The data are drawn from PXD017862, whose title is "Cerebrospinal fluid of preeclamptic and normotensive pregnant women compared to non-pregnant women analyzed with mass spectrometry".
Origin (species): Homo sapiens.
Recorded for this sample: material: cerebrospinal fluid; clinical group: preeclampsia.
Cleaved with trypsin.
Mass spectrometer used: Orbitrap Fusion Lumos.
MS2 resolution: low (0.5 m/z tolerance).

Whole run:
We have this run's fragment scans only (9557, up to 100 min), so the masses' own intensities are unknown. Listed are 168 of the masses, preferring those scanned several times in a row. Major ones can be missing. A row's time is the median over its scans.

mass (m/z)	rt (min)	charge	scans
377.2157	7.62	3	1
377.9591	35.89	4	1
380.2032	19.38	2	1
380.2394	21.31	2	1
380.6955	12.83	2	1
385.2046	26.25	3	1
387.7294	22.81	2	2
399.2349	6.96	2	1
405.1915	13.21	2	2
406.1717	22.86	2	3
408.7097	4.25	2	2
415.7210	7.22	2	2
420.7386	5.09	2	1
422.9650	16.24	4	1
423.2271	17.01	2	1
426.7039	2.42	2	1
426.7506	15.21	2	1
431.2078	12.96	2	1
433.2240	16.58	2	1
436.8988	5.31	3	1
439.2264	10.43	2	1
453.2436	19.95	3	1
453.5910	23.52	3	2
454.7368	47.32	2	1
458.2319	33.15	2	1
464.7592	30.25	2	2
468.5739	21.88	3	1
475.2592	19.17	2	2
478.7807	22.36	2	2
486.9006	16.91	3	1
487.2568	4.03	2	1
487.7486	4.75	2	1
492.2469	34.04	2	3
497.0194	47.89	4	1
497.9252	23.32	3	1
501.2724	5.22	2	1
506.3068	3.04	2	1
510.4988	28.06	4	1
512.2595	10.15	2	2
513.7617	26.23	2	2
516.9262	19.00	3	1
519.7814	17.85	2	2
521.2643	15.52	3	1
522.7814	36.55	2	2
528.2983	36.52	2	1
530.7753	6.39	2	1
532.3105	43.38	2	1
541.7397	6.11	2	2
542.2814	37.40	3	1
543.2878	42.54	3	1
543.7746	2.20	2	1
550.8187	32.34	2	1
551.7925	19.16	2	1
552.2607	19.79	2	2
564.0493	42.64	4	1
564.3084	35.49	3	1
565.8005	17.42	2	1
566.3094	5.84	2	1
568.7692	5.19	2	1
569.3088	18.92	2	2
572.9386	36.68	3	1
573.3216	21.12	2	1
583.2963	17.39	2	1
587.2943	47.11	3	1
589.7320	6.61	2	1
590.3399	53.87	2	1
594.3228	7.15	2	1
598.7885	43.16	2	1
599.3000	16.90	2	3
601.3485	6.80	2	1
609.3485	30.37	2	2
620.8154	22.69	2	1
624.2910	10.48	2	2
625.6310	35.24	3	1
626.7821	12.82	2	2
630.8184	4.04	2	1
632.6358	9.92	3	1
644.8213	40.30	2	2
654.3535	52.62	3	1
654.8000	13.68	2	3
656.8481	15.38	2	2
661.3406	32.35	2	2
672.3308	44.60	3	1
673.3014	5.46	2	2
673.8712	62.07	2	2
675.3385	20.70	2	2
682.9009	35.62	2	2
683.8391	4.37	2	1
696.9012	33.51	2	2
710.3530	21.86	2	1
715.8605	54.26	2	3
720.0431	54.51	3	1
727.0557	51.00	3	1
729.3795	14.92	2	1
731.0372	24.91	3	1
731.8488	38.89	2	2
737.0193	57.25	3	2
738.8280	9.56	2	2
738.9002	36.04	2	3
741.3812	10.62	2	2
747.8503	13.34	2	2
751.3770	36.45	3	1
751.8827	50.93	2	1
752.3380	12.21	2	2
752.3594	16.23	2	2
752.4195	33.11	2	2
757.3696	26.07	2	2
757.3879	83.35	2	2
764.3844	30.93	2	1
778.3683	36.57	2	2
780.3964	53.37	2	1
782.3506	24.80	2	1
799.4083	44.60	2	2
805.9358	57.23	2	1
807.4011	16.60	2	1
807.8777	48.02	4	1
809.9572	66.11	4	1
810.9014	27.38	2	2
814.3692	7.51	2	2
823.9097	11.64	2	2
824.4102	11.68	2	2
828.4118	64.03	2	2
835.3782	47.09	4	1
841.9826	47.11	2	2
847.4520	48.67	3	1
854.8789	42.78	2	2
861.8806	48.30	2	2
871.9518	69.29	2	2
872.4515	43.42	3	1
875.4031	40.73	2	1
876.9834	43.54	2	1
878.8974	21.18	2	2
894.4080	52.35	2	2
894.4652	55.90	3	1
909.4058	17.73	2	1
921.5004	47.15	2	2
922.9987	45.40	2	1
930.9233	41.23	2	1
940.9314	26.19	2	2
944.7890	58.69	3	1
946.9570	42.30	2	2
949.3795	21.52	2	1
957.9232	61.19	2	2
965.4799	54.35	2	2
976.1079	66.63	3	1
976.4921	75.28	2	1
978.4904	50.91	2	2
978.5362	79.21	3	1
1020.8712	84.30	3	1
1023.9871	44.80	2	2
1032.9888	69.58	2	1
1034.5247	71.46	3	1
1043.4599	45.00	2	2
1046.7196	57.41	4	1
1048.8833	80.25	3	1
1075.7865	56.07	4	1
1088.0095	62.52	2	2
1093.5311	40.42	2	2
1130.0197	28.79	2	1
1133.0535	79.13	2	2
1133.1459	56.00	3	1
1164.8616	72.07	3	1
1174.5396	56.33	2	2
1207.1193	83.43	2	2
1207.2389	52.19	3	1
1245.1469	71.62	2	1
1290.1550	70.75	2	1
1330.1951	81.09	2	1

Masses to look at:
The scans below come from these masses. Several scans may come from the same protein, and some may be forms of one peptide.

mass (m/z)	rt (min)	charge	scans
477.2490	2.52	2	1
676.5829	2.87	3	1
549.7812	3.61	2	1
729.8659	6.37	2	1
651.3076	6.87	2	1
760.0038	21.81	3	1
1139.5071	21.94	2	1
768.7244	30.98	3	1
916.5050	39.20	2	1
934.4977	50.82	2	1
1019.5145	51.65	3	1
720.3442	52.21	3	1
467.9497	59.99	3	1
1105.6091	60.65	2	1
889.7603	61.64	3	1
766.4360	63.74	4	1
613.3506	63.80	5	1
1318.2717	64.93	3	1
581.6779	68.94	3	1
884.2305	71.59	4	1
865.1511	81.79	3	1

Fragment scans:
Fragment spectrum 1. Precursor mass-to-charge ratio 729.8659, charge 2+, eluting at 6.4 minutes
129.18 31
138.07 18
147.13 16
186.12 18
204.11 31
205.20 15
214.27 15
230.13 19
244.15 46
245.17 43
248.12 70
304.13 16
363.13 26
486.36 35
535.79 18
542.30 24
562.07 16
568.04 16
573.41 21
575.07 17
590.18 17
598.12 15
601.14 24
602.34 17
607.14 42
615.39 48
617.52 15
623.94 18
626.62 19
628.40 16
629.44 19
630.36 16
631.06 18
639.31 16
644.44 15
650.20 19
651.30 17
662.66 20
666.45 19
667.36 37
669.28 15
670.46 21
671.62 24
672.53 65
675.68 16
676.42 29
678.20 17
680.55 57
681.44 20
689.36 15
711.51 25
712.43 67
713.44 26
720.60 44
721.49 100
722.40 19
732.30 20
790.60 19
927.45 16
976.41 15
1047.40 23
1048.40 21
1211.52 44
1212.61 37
Putative IDs:
- DNSNTHSLKVDTK [near certain, 99%]
Peak assignments:
129.18,y1-H2O
147.13,y1
230.13,b2
248.12,y2
363.13,y3
590.18,y5
615.39,y11 2+
669.28,b6
672.53,y12 2+
720.60,p-H2O 2+
790.60,y7
927.45,y8
1211.52,b11
1212.61,b11 13C

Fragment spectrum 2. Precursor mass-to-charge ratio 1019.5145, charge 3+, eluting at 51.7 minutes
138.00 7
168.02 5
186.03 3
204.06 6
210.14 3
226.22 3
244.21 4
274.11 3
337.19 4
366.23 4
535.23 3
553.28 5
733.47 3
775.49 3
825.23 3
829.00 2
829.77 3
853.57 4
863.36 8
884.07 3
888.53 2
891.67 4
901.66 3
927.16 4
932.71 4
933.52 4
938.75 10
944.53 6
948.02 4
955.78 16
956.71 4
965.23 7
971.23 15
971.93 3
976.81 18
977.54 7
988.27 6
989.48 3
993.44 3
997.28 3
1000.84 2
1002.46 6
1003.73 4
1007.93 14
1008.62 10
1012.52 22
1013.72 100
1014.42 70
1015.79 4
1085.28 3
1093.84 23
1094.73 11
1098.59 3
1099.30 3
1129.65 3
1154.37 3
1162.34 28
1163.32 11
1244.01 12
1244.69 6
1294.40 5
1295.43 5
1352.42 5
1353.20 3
Putative IDs:
- EPQDTYHYLPFSLPHRRPHFFFPK [very likely, 90%]
Peak assignments:
226.22,y2-H2O
244.21,y2
337.19,b3-H2O
553.28,b5-H2O
733.47,y11 2+
938.75,b22 3+ or y22-NH3 3+
955.78,y15 2+
971.23,b23 3+ or y23-NH3 3+
976.81,y23 3+
1012.52,y16 2+
1013.72,p-H2O 3+
1093.84,y17 2+
1162.34,y18 2+
1244.01,y19 2+
1244.69,b10
1294.40,y20 2+

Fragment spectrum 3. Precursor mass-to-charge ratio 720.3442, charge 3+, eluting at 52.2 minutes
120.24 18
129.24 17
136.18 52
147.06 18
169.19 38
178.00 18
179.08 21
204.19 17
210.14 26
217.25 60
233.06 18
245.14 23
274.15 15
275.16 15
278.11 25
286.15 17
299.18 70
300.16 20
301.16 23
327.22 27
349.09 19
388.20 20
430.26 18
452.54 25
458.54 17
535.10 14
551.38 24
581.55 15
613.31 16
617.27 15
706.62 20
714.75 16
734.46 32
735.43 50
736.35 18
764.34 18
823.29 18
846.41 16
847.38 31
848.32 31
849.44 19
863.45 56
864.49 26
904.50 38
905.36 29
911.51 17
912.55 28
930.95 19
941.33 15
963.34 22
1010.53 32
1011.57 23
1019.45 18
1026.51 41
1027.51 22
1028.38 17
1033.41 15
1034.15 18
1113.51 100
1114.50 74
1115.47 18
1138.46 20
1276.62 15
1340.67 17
Putative IDs:
- IMNGEADAMSLDGGFVYIAGK [very likely, 90%]
Peak assignments:
120.24,immonium F
136.18,immonium Y
147.06,y1
204.19,y2
217.25,a2
245.14,b2
388.20,y4
551.38,y5
863.45,y17-H2O 2+
911.51,y9
1026.51,y10
1027.51,y10 13C

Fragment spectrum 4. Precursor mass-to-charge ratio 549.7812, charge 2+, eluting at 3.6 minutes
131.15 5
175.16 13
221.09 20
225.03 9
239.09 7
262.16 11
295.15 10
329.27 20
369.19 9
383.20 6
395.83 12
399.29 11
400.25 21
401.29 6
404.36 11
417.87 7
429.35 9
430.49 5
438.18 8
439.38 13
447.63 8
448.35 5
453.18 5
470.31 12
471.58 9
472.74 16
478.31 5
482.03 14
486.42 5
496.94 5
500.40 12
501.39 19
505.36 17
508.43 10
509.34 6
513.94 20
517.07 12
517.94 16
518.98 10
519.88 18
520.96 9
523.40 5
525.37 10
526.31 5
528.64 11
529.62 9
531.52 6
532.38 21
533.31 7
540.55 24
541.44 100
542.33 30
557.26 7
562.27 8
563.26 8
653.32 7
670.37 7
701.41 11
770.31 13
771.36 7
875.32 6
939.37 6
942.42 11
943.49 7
Putative IDs:
- GFSHQGRPGR [near certain, 99%]
Peak assignments:
175.16,y1
329.27,y3
404.36,y7 2+
429.35,b4
525.37,y5-NH3
542.33,y5
557.26,b5
653.32,y6-NH3
670.37,y6
770.31,b7
771.36,b7 13C

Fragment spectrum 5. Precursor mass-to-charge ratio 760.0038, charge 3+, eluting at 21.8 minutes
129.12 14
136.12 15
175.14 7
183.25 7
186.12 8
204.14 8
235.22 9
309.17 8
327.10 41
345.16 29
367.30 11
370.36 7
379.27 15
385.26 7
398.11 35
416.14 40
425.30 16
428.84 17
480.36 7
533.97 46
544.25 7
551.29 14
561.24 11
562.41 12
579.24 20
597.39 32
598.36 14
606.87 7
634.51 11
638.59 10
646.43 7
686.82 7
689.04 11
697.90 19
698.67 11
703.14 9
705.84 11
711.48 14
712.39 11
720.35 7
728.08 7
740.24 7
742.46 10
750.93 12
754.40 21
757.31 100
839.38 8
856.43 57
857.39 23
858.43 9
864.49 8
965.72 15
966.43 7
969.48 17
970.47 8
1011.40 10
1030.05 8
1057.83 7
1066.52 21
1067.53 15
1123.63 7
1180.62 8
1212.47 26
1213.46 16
Putative IDs:
- YGKDSC(cam)QGDSGGPLVC(cam)GDHLR [near certain, 99%]
Peak assignments:
136.12,immonium Y
175.14,y1
379.27,y6 2+
425.30,y3
428.84,y7 2+
533.97,y9 2+
551.29,b5
562.41,y10 2+
579.24,y5-H2O
597.39,y5
598.36,y5 13C
606.87,b12 2+
634.51,y12 2+
646.43,b13-H2O 2+
686.82,y19 3+
705.84,y20 3+
720.35,y14 2+
754.40,p-H2O 3+
757.31,y6
839.38,b7
856.43,y7
857.39,y7 13C
864.49,y16 2+
965.72,y18 2+
969.48,y8
970.47,y8 13C
1011.40,b9
1066.52,y9
1067.53,y9 13C
1123.63,y10
1180.62,y11
1212.47,b12
1213.46,b12 13C

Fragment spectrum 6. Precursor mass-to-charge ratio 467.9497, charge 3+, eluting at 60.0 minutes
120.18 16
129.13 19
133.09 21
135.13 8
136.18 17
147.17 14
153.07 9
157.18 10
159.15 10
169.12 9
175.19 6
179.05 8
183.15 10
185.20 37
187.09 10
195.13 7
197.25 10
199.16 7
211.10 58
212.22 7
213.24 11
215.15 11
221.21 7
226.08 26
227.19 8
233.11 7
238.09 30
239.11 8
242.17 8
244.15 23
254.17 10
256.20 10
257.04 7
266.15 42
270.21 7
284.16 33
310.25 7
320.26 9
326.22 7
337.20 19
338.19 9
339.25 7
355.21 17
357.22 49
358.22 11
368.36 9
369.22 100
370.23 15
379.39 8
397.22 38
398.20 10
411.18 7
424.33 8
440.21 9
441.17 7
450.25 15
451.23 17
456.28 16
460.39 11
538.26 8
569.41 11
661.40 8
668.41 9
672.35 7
Putative IDs:
- SSLSVPYVIVPLK [very likely, 90%]
- KDLGPKPALIGHR [long shot, 5%]
More than one sequence is compatible with the scan.
Peak assignments for the first candidate:
129.13,y1-H2O
136.18,immonium Y
147.17,y1
175.19,b2
242.17,y2-H2O
270.21,b3-H2O
357.22,y3
358.22,y3 13C
456.28,y4
569.41,y5
668.41,y6

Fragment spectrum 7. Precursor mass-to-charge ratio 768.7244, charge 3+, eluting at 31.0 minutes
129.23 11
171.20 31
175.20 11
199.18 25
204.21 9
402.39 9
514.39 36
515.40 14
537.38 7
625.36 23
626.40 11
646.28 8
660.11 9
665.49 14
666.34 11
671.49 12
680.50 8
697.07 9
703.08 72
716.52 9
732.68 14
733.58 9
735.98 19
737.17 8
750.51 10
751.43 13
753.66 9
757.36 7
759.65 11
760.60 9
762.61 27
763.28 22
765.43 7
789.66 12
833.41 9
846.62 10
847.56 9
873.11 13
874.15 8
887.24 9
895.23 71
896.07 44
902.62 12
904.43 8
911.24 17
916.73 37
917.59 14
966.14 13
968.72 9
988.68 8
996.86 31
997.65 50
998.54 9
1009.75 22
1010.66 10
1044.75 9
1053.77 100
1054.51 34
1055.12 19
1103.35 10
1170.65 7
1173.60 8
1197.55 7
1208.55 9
Putative IDs:
- VVLGDQDLKKEEFHEQSFR [near certain, 99%]
Peak assignments:
171.20,a2
175.20,y1
199.18,b2
402.39,y6 2+
537.38,y4
646.28,y15 3+
703.08,y17 3+
732.68,y11 2+
735.98,y18 3+
751.43,b13 2+
789.66,y12 2+
911.24,y14 2+
968.72,y15 2+ or b9
996.86,y16 2+
1053.77,y17 2+
1103.35,y18 2+
1208.55,y9

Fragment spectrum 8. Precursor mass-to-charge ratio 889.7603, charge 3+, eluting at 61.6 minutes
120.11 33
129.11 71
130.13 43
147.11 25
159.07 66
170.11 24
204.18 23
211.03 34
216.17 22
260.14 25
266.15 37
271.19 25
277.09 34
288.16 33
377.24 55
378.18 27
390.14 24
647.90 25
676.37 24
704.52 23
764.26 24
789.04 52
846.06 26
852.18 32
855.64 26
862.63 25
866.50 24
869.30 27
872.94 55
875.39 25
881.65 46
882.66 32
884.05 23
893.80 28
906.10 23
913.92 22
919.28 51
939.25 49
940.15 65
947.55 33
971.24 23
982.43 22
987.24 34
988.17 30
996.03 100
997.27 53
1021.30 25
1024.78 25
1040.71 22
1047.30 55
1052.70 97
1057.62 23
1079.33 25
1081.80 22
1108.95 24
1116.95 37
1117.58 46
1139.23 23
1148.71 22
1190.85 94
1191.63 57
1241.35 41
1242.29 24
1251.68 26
Putative IDs:
- WTFEILDETNENKQNEWITEK [near certain, 99%]
Peak assignments:
120.11,immonium F
129.11,y1-H2O
147.11,y1
159.07,immonium W
260.14,a2
288.16,b2
377.24,y3
676.37,y5
875.39,b14 2+
881.65,y14 2+
884.05,p-H2O 3+
919.28,y7
939.25,y15 2+
996.03,y16 2+
1047.30,y8
1052.70,y17 2+
1116.95,y18 2+
1190.85,y19 2+
1241.35,y20 2+

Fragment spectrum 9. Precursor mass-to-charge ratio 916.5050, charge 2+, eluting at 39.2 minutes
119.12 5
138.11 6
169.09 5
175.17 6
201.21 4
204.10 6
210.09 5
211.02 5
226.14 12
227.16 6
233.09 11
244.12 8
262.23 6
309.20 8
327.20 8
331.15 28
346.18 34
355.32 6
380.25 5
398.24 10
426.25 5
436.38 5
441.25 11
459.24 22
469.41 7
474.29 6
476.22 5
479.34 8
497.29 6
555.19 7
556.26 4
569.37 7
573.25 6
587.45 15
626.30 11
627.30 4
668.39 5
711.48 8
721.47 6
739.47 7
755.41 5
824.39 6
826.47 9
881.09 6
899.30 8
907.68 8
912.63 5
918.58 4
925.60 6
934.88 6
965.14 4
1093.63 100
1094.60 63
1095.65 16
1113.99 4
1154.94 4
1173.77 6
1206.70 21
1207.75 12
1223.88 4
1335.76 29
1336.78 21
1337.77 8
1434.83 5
Putative IDs:
- APQTVELPAVAGHTLTAR [near certain, 99%]
Peak assignments:
169.09,b2
175.17,y1
380.25,b4-H2O
398.24,b4
469.41,a5
479.34,b5-H2O
497.29,b5
626.30,b6
627.30,b6 13C
668.39,y13 2+
711.48,a7
721.47,b7-H2O
739.47,b7
755.41,y7
826.47,y8
881.09,y17 2+
907.68,p-H2O 2+
925.60,y9
1093.63,y11
1094.60,y11 13C
1206.70,y12
1207.75,y12 13C
1335.76,y13
1336.78,y13 13C
1434.83,y14

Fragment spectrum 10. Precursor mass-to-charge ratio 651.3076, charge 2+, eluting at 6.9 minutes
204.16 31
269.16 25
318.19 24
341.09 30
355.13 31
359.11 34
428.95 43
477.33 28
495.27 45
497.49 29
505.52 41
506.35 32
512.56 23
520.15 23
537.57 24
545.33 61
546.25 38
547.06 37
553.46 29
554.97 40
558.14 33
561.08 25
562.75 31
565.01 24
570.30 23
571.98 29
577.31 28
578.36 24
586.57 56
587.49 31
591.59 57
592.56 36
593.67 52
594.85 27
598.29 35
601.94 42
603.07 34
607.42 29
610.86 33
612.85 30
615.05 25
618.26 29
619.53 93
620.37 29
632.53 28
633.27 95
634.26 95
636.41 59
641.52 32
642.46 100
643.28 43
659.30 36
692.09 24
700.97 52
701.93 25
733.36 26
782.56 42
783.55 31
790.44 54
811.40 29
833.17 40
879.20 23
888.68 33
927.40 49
Putative IDs:
- LNM(ox)HMNVQNGK [near certain, 99%]
Peak assignments:
204.16,y2
318.19,y3
545.33,y5
642.46,p-H2O 2+
659.30,y6
790.44,y7
927.40,y8

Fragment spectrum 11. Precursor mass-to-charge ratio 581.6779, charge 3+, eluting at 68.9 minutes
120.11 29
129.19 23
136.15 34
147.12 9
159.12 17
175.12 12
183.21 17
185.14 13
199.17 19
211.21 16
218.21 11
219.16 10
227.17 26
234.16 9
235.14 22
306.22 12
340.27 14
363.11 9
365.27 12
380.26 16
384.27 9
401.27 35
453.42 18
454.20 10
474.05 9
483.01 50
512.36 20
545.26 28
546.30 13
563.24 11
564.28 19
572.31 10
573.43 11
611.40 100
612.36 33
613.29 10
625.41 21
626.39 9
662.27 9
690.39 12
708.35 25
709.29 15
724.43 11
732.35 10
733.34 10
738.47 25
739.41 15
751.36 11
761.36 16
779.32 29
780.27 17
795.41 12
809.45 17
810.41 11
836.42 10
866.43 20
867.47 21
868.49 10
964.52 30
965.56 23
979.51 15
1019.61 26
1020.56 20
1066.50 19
Putative IDs:
- SVFSKFIPLIPIPER [near certain, 99%]
Peak assignments:
120.11,immonium F
159.12,a2
175.12,y1
306.22,a3 or y5 2+
384.27,y3-NH3
401.27,y3
611.40,y5
612.36,y5 13C
662.27,y11 2+
724.43,y6
779.32,y13 2+
809.45,b7
810.41,b7 13C
1019.61,b9
1020.56,b9 13C

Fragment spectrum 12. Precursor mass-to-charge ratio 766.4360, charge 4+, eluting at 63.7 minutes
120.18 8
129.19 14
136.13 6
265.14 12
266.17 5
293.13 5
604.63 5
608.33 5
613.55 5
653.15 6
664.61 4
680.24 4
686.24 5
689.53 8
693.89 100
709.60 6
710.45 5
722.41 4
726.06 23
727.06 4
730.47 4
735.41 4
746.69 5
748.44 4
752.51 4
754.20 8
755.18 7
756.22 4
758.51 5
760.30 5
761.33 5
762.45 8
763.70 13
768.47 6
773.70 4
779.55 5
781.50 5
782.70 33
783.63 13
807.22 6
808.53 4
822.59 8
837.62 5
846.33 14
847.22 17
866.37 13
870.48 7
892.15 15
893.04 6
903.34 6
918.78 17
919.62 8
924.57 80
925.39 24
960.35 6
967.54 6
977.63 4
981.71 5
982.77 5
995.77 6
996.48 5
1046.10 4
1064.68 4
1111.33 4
Putative IDs:
- YEPPFRGLLANLKLGERPPALLGSQGLR [near certain, 99%]
Peak assignments:
120.18,immonium F
265.14,a2
293.13,b2
726.06,y14 2+
730.47,y7
782.70,y15 2+
846.33,y16 2+
892.15,y25 3+
903.34,y17 2+
924.57,y26 3+
995.77,y19 2+

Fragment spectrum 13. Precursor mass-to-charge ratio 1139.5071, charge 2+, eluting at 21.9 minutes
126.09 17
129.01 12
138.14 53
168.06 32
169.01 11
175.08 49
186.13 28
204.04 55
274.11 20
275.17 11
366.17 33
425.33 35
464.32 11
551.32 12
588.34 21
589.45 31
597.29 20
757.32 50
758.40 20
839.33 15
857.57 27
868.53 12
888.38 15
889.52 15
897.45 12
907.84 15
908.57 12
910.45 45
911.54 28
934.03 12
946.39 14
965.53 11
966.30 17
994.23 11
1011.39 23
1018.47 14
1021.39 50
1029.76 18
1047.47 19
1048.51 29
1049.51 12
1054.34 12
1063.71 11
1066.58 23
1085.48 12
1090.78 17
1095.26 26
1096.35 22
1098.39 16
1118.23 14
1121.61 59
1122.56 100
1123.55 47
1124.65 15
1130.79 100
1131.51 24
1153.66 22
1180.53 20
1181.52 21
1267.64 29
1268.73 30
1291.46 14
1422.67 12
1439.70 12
Same neutral mass as scan 5, at another charge and at about the same time. The peaks in common include scan 5's y1, y3, y5, y6, y9, y10, y11 and y18 2+.
Putative IDs:
- YGKDSC(cam)QGDSGGPLVC(cam)GDHLR [near certain, 99%]
Peak assignments:
175.08,y1
425.33,y3
464.32,b4
551.32,b5
597.29,y5
757.32,y6
758.40,y6 13C
839.33,b7
907.84,y17 2+
965.53,y18 2+
1011.39,b9
1048.51,y9-H2O
1066.58,y9
1098.39,b10
1123.55,y10
1124.65,y10 13C
1130.79,p-H2O 2+
1180.53,y11
1267.64,y12
1291.46,b13-H2O
1422.67,b14 or y14-NH3
1439.70,y14

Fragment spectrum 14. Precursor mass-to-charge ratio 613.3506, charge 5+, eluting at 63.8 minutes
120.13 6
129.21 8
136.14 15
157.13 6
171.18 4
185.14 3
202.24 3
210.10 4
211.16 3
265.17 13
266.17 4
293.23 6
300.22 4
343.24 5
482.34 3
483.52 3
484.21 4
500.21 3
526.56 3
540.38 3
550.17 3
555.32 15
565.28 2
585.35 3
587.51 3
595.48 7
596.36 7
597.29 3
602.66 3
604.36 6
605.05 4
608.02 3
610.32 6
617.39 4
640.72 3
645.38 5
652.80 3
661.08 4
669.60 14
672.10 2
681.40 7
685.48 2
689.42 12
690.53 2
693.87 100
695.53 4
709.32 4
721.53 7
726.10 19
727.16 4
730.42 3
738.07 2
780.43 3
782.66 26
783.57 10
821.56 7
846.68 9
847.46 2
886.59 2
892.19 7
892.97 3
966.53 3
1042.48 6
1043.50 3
The same neutral mass as scan 12, at another charge and at about the same time. Shared peaks include scan 12's b2, y7, y14 2+, y15 2+ and y16 2+.
Putative IDs:
- YEPPFRGLLANLKLGERPPALLGSQGLR [very likely, 90%]
Peak assignments:
120.13,immonium F
136.14,immonium Y
157.13,y1-H2O
265.17,a2
293.23,b2
555.32,y11 2+
617.39,y6
726.10,y14 2+
730.42,y7
782.66,y15 2+
846.68,y16 2+

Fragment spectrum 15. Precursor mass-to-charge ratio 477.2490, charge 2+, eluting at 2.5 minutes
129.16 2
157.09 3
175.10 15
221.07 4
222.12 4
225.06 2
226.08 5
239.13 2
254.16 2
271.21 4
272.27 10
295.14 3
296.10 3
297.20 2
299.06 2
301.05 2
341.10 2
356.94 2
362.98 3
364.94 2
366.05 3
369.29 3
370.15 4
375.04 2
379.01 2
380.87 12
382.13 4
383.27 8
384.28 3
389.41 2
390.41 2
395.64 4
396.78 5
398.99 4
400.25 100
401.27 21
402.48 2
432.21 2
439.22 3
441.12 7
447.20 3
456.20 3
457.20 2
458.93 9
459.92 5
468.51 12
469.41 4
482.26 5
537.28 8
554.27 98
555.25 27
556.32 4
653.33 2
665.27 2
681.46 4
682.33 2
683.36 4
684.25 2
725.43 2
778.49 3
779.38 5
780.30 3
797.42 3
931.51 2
Putative IDs:
- RNPADPQR [near certain, 99%]
Peak assignments:
129.16,a1
157.09,y1-H2O
175.10,y1
254.16,b2-NH3
271.21,b2
383.27,y3-NH3
400.25,y3
401.27,y3 13C
439.22,b4
468.51,p-H2O 2+
537.28,b5-NH3
554.27,b5
555.25,b5 13C
665.27,y6-H2O
683.36,y6
684.25,y6 13C
797.42,y7

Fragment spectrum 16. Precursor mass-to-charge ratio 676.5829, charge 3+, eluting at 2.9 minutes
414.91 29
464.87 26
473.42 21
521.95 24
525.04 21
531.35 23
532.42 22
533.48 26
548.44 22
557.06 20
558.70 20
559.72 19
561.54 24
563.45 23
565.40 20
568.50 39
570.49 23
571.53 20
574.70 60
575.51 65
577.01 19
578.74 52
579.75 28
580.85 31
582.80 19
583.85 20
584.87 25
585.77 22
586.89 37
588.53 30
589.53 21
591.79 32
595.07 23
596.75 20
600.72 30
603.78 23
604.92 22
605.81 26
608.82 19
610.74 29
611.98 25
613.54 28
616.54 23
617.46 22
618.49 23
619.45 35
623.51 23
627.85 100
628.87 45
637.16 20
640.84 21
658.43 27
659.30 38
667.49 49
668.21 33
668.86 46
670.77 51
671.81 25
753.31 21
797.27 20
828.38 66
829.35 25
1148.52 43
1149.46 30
Putative IDs:
- C(cam)DC(cam)SHADGC(cam)HPTTGHC(cam)R [very likely, 90%]
Peak assignments:
414.91,y7 2+ or b7-H2O 2+
563.45,y9 2+
591.79,y10 2+
600.72,b10 2+
623.51,y16 3+
670.77,p-H2O 3+
753.31,y13 2+
828.38,y7
829.35,y7 13C

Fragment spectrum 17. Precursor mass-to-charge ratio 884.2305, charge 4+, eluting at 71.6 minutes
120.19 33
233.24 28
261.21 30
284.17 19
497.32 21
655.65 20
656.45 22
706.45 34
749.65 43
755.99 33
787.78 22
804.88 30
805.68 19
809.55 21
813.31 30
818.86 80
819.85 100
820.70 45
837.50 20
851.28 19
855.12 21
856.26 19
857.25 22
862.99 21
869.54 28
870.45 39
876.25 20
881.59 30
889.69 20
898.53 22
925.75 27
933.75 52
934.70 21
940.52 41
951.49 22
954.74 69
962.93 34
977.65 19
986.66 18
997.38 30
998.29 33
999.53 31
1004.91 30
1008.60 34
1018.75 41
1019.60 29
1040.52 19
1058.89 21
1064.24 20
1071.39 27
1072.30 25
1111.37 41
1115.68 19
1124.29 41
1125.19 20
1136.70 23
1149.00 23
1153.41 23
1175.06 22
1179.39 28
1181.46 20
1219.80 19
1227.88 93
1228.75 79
Putative IDs:
- LFEFSLDDLPSEFQQVNITPSKFILKPRPK [near certain, 99%]
Peak assignments:
120.19,immonium F
233.24,a2
261.21,b2
497.32,y4
706.45,y12 2+
818.86,y21 3+
869.54,y15 2+
933.75,y16 2+
1071.39,y18 2+
1179.39,y20 2+
1227.88,y21 2+

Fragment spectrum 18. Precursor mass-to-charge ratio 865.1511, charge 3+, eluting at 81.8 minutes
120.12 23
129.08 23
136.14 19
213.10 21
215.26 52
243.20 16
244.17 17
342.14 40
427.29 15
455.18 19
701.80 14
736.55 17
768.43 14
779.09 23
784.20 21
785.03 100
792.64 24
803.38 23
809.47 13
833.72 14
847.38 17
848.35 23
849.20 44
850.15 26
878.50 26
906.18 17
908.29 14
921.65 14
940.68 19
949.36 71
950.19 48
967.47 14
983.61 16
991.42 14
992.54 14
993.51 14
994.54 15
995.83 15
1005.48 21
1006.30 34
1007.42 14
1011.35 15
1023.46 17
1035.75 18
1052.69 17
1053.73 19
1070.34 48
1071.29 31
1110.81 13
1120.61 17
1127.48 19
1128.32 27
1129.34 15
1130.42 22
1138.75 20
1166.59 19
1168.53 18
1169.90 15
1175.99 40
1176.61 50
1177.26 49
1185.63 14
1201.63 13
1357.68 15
Putative IDs:
- EIPDEISILLLGVAHFKGQWVTK [near certain, 99%]
Peak assignments:
120.12,immonium F
129.08,y1-H2O
215.26,a2
243.20,b2
455.18,b4
792.64,y14 2+
849.20,y15 2+
949.36,y17 2+
967.47,b18 2+
993.51,y8
1005.48,y18 2+
1070.34,y19 2+
1130.42,y9
1176.61,y21 2+
1201.63,y10
1357.68,y12

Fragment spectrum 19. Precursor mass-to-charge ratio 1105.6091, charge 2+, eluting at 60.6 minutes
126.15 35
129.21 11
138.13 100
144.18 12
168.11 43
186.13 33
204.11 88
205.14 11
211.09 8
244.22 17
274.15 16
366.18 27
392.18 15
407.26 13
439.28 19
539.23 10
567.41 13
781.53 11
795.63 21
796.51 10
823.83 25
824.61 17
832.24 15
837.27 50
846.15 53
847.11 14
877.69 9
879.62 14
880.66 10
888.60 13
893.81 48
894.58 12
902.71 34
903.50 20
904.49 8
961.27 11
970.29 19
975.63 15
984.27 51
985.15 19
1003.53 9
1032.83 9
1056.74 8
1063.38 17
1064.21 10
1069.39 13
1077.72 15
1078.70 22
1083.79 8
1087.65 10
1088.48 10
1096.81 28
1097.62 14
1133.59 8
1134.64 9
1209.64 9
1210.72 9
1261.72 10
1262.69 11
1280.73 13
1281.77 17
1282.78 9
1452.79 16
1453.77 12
Putative IDs:
- GGGALLGDRWILTAAHTLYPK [likely, 65%]
- GGGALLGDRWILTAAHTIYPK [long shot, 20%]
I/L variants: identical fragment masses.
Peak assignments for the first candidate:
129.21,y1-H2O
144.18,a3
244.22,y2
407.26,y3
795.63,b16 2+
846.15,b17 2+
902.71,b18 2+
984.27,b19 2+
1032.83,b20 2+
1078.70,b11-H2O
1209.64,b12
1452.79,b15
1453.77,b15 13C

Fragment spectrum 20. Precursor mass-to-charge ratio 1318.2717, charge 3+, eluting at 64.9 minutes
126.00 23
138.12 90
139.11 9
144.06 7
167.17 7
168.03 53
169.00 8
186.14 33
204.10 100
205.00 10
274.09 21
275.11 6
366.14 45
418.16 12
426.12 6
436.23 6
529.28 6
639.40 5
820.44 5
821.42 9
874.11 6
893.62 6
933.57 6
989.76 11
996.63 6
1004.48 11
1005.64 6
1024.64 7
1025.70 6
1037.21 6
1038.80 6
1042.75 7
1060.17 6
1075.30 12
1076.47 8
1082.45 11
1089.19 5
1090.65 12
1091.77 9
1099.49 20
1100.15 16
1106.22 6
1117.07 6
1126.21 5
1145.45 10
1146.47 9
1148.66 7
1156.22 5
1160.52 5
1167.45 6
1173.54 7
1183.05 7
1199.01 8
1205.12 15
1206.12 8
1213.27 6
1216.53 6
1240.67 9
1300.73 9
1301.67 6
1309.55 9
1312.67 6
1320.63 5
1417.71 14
Putative IDs:
- SGSETPLPETDLAHC(cam)FYSGTVNGDPSSAAALSLC(cam)EGVR [very likely, 90%]
Peak assignments:
204.10,a3
274.09,y2
820.44,y7
1004.48,y9
1005.64,y9 13C
1024.64,y21 2+
1106.22,y22 2+
1146.47,y11
1173.54,b22-H2O 2+
1216.53,y12-NH3
1320.63,y13
1417.71,y14

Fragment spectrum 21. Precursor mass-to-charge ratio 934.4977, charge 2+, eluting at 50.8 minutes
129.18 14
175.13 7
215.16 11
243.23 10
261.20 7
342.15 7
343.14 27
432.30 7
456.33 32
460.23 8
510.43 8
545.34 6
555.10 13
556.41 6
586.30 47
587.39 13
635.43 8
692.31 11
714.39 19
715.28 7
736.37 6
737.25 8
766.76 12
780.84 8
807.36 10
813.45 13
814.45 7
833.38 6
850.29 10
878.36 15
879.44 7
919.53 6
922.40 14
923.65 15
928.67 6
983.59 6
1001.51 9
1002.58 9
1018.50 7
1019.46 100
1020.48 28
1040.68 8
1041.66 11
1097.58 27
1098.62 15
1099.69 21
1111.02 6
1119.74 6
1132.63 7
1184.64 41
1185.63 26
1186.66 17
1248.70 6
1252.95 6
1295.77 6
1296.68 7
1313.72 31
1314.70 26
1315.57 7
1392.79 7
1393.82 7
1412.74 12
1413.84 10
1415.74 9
Putative IDs:
- TIELGGKGYAPPPSDPLR [toss-up, 60%]
Peak assignments:
175.13,y1
215.16,b2
878.36,y8
879.44,y8 13C
919.53,b9
1184.64,b12
1185.63,b12 13C

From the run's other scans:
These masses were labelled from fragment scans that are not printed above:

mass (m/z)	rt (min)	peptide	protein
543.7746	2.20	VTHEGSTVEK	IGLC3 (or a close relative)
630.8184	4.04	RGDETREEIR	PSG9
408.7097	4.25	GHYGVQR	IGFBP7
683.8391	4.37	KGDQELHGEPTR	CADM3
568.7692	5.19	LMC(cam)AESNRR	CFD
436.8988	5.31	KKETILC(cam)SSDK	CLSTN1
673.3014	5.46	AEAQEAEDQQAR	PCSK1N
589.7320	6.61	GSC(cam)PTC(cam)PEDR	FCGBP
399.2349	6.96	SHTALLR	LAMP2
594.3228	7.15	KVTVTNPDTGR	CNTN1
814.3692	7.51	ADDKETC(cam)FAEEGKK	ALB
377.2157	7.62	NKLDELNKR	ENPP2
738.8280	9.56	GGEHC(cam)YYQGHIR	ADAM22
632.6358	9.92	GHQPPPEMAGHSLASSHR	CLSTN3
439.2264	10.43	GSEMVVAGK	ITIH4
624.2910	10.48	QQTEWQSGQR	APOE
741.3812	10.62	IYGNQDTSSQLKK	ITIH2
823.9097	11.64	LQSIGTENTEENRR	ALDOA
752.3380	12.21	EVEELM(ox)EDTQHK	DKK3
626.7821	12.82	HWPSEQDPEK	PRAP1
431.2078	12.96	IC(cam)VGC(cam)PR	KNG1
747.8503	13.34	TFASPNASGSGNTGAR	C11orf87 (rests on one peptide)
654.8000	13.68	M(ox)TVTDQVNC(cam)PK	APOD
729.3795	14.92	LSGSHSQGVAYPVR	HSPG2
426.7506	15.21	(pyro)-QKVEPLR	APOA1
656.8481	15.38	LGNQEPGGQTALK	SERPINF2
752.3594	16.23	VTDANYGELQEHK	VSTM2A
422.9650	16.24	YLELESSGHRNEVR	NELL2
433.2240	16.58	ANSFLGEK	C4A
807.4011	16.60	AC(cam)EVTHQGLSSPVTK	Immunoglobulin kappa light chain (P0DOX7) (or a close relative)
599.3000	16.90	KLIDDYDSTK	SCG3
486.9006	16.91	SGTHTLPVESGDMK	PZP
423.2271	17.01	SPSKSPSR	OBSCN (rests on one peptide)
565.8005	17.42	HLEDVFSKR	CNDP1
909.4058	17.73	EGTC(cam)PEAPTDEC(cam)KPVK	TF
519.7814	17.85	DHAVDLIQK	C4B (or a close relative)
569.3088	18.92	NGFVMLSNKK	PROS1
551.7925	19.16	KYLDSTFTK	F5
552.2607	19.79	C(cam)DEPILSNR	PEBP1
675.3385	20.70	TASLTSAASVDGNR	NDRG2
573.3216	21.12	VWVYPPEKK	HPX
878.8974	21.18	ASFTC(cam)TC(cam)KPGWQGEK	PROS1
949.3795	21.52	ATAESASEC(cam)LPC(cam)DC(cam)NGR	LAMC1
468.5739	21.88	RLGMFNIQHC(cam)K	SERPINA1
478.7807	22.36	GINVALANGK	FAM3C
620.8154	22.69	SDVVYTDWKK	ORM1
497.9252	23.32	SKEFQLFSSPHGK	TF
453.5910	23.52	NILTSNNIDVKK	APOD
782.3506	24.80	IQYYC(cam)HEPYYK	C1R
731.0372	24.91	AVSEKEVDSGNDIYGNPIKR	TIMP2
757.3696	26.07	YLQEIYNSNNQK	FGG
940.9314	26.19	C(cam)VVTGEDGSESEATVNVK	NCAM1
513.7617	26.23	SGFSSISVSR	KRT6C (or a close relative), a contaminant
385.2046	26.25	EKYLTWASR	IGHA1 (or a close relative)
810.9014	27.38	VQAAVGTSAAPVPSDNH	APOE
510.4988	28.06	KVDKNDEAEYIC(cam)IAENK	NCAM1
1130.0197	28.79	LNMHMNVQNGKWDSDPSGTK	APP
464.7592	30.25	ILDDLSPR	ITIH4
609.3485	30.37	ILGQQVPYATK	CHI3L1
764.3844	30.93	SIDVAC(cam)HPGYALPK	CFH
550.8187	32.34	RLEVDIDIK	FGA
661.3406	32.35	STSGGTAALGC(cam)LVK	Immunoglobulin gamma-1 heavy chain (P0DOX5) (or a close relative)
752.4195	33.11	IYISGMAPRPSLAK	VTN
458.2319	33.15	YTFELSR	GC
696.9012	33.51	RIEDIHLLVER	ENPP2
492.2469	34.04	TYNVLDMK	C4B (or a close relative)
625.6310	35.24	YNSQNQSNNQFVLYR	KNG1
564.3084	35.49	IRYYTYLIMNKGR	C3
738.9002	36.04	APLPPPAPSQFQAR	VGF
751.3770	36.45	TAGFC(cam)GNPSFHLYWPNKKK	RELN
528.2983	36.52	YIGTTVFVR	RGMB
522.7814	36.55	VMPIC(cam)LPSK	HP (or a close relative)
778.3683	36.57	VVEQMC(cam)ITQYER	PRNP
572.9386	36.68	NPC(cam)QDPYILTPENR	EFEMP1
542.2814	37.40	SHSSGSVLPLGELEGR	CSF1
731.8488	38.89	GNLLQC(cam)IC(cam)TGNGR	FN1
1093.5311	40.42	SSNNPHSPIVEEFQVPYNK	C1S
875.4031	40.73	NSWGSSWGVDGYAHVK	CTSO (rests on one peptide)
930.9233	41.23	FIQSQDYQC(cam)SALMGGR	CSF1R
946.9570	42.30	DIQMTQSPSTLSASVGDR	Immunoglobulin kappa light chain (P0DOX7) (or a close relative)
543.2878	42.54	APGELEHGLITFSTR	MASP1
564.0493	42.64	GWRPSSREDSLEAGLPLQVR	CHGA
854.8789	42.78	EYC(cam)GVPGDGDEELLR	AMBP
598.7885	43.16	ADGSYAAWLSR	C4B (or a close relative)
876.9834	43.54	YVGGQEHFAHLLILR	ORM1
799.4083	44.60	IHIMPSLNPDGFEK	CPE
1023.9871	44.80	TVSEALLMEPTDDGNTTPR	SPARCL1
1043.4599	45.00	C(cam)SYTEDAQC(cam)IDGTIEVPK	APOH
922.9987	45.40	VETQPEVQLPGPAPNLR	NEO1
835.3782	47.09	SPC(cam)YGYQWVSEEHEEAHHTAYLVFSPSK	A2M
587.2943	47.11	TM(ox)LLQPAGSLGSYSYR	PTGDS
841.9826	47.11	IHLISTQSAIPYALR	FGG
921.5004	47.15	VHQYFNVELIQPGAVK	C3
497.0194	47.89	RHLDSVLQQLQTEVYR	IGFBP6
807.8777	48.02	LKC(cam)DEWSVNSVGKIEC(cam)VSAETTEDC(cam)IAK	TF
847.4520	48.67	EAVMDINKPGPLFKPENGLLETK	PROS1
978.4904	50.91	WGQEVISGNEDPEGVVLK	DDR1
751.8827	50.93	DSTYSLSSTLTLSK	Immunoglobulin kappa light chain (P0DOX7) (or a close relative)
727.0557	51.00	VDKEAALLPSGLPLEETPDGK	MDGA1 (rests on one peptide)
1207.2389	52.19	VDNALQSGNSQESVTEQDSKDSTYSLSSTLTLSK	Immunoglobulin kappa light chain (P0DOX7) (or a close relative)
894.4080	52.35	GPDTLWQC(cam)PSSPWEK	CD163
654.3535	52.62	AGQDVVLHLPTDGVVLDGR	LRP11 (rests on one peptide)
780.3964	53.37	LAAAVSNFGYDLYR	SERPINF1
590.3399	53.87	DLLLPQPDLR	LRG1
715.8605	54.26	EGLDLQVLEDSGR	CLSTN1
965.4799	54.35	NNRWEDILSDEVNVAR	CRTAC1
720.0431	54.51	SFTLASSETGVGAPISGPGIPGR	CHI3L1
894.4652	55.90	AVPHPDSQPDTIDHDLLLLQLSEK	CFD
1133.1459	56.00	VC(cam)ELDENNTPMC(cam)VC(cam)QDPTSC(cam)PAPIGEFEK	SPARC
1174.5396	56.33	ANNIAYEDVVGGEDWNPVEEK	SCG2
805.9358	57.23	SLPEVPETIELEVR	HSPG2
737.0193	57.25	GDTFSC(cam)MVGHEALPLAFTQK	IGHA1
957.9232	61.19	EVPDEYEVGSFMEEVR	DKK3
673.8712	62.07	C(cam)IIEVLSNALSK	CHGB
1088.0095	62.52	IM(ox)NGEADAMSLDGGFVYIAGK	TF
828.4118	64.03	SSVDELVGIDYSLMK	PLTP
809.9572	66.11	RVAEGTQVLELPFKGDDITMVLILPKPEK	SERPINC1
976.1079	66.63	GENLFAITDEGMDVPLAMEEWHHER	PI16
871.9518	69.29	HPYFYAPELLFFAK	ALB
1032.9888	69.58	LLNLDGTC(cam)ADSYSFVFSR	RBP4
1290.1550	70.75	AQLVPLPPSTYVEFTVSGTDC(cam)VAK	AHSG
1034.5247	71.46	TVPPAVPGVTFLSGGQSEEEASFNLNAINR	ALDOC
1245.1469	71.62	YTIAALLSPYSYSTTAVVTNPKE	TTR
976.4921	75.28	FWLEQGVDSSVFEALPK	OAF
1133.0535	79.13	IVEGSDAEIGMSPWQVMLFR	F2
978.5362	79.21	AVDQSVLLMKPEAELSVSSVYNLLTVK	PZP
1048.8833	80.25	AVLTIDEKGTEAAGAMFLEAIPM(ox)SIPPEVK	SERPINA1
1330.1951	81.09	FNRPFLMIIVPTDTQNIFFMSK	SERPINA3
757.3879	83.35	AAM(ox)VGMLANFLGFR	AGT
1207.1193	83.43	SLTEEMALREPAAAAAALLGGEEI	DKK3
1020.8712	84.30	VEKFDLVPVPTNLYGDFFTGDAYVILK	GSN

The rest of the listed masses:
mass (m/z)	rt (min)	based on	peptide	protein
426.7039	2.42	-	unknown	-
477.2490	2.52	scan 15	RNPADPQR	EFEMP1
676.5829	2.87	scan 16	C(cam)DC(cam)SHADGC(cam)HPTTGHC(cam)R	MEGF10
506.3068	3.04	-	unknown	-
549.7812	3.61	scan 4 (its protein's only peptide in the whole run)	GFSHQGRPGR	SORCS1 (rests on one peptide)
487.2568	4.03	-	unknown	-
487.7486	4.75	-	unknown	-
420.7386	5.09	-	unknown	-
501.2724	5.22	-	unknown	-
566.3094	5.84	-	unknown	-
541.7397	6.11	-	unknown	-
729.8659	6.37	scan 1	DNSNTHSLKVDTK	NRXN3
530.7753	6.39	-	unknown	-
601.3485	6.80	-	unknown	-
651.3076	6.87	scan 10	LNM(ox)HMNVQNGK	APP
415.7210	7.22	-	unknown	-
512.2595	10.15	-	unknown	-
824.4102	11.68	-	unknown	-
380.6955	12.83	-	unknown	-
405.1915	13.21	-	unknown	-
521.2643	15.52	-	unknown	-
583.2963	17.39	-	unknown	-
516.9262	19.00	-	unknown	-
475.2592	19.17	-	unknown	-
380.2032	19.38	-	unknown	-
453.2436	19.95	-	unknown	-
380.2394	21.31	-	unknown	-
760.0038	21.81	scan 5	YGKDSC(cam)QGDSGGPLVC(cam)GDHLR	KLK6
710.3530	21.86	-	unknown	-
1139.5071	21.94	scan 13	YGKDSC(cam)QGDSGGPLVC(cam)GDHLR	KLK6
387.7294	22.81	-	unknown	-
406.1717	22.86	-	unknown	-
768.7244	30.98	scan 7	VVLGDQDLKKEEFHEQSFR	HABP2
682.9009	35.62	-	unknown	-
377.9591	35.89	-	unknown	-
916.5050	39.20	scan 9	APQTVELPAVAGHTLTAR	MEGF8
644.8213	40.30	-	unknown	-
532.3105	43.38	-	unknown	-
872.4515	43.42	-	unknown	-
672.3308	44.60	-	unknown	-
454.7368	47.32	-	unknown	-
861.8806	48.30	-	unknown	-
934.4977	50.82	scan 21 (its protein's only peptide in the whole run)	TIELGGKGYAPPPSDPLR (uncertain)	PARPBP, if the peptide is right (rests on one peptide)
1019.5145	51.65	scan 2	EPQDTYHYLPFSLPHRRPHFFFPK	CLU
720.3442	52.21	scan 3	IMNGEADAMSLDGGFVYIAGK	TF
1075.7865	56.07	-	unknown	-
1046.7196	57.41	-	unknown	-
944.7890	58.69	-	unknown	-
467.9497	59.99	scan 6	SSLSVPYVIVPLK	C3
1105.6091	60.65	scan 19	GGGALLGDRWILTAAHTLYPK (I or L uncertain)	C1R (or a close relative)
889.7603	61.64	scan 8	WTFEILDETNENKQNEWITEK	KIT
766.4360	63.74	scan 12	YEPPFRGLLANLKLGERPPALLGSQGLR	NRXN2
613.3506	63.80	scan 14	YEPPFRGLLANLKLGERPPALLGSQGLR	NRXN2
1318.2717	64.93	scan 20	SGSETPLPETDLAHC(cam)FYSGTVNGDPSSAAALSLC(cam)EGVR	ADAMTS1
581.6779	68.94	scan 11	SVFSKFIPLIPIPER	CNTN1
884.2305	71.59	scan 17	LFEFSLDDLPSEFQQVNITPSKFILKPRPK	ADAM22
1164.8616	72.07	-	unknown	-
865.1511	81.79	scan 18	EIPDEISILLLGVAHFKGQWVTK	SERPINF1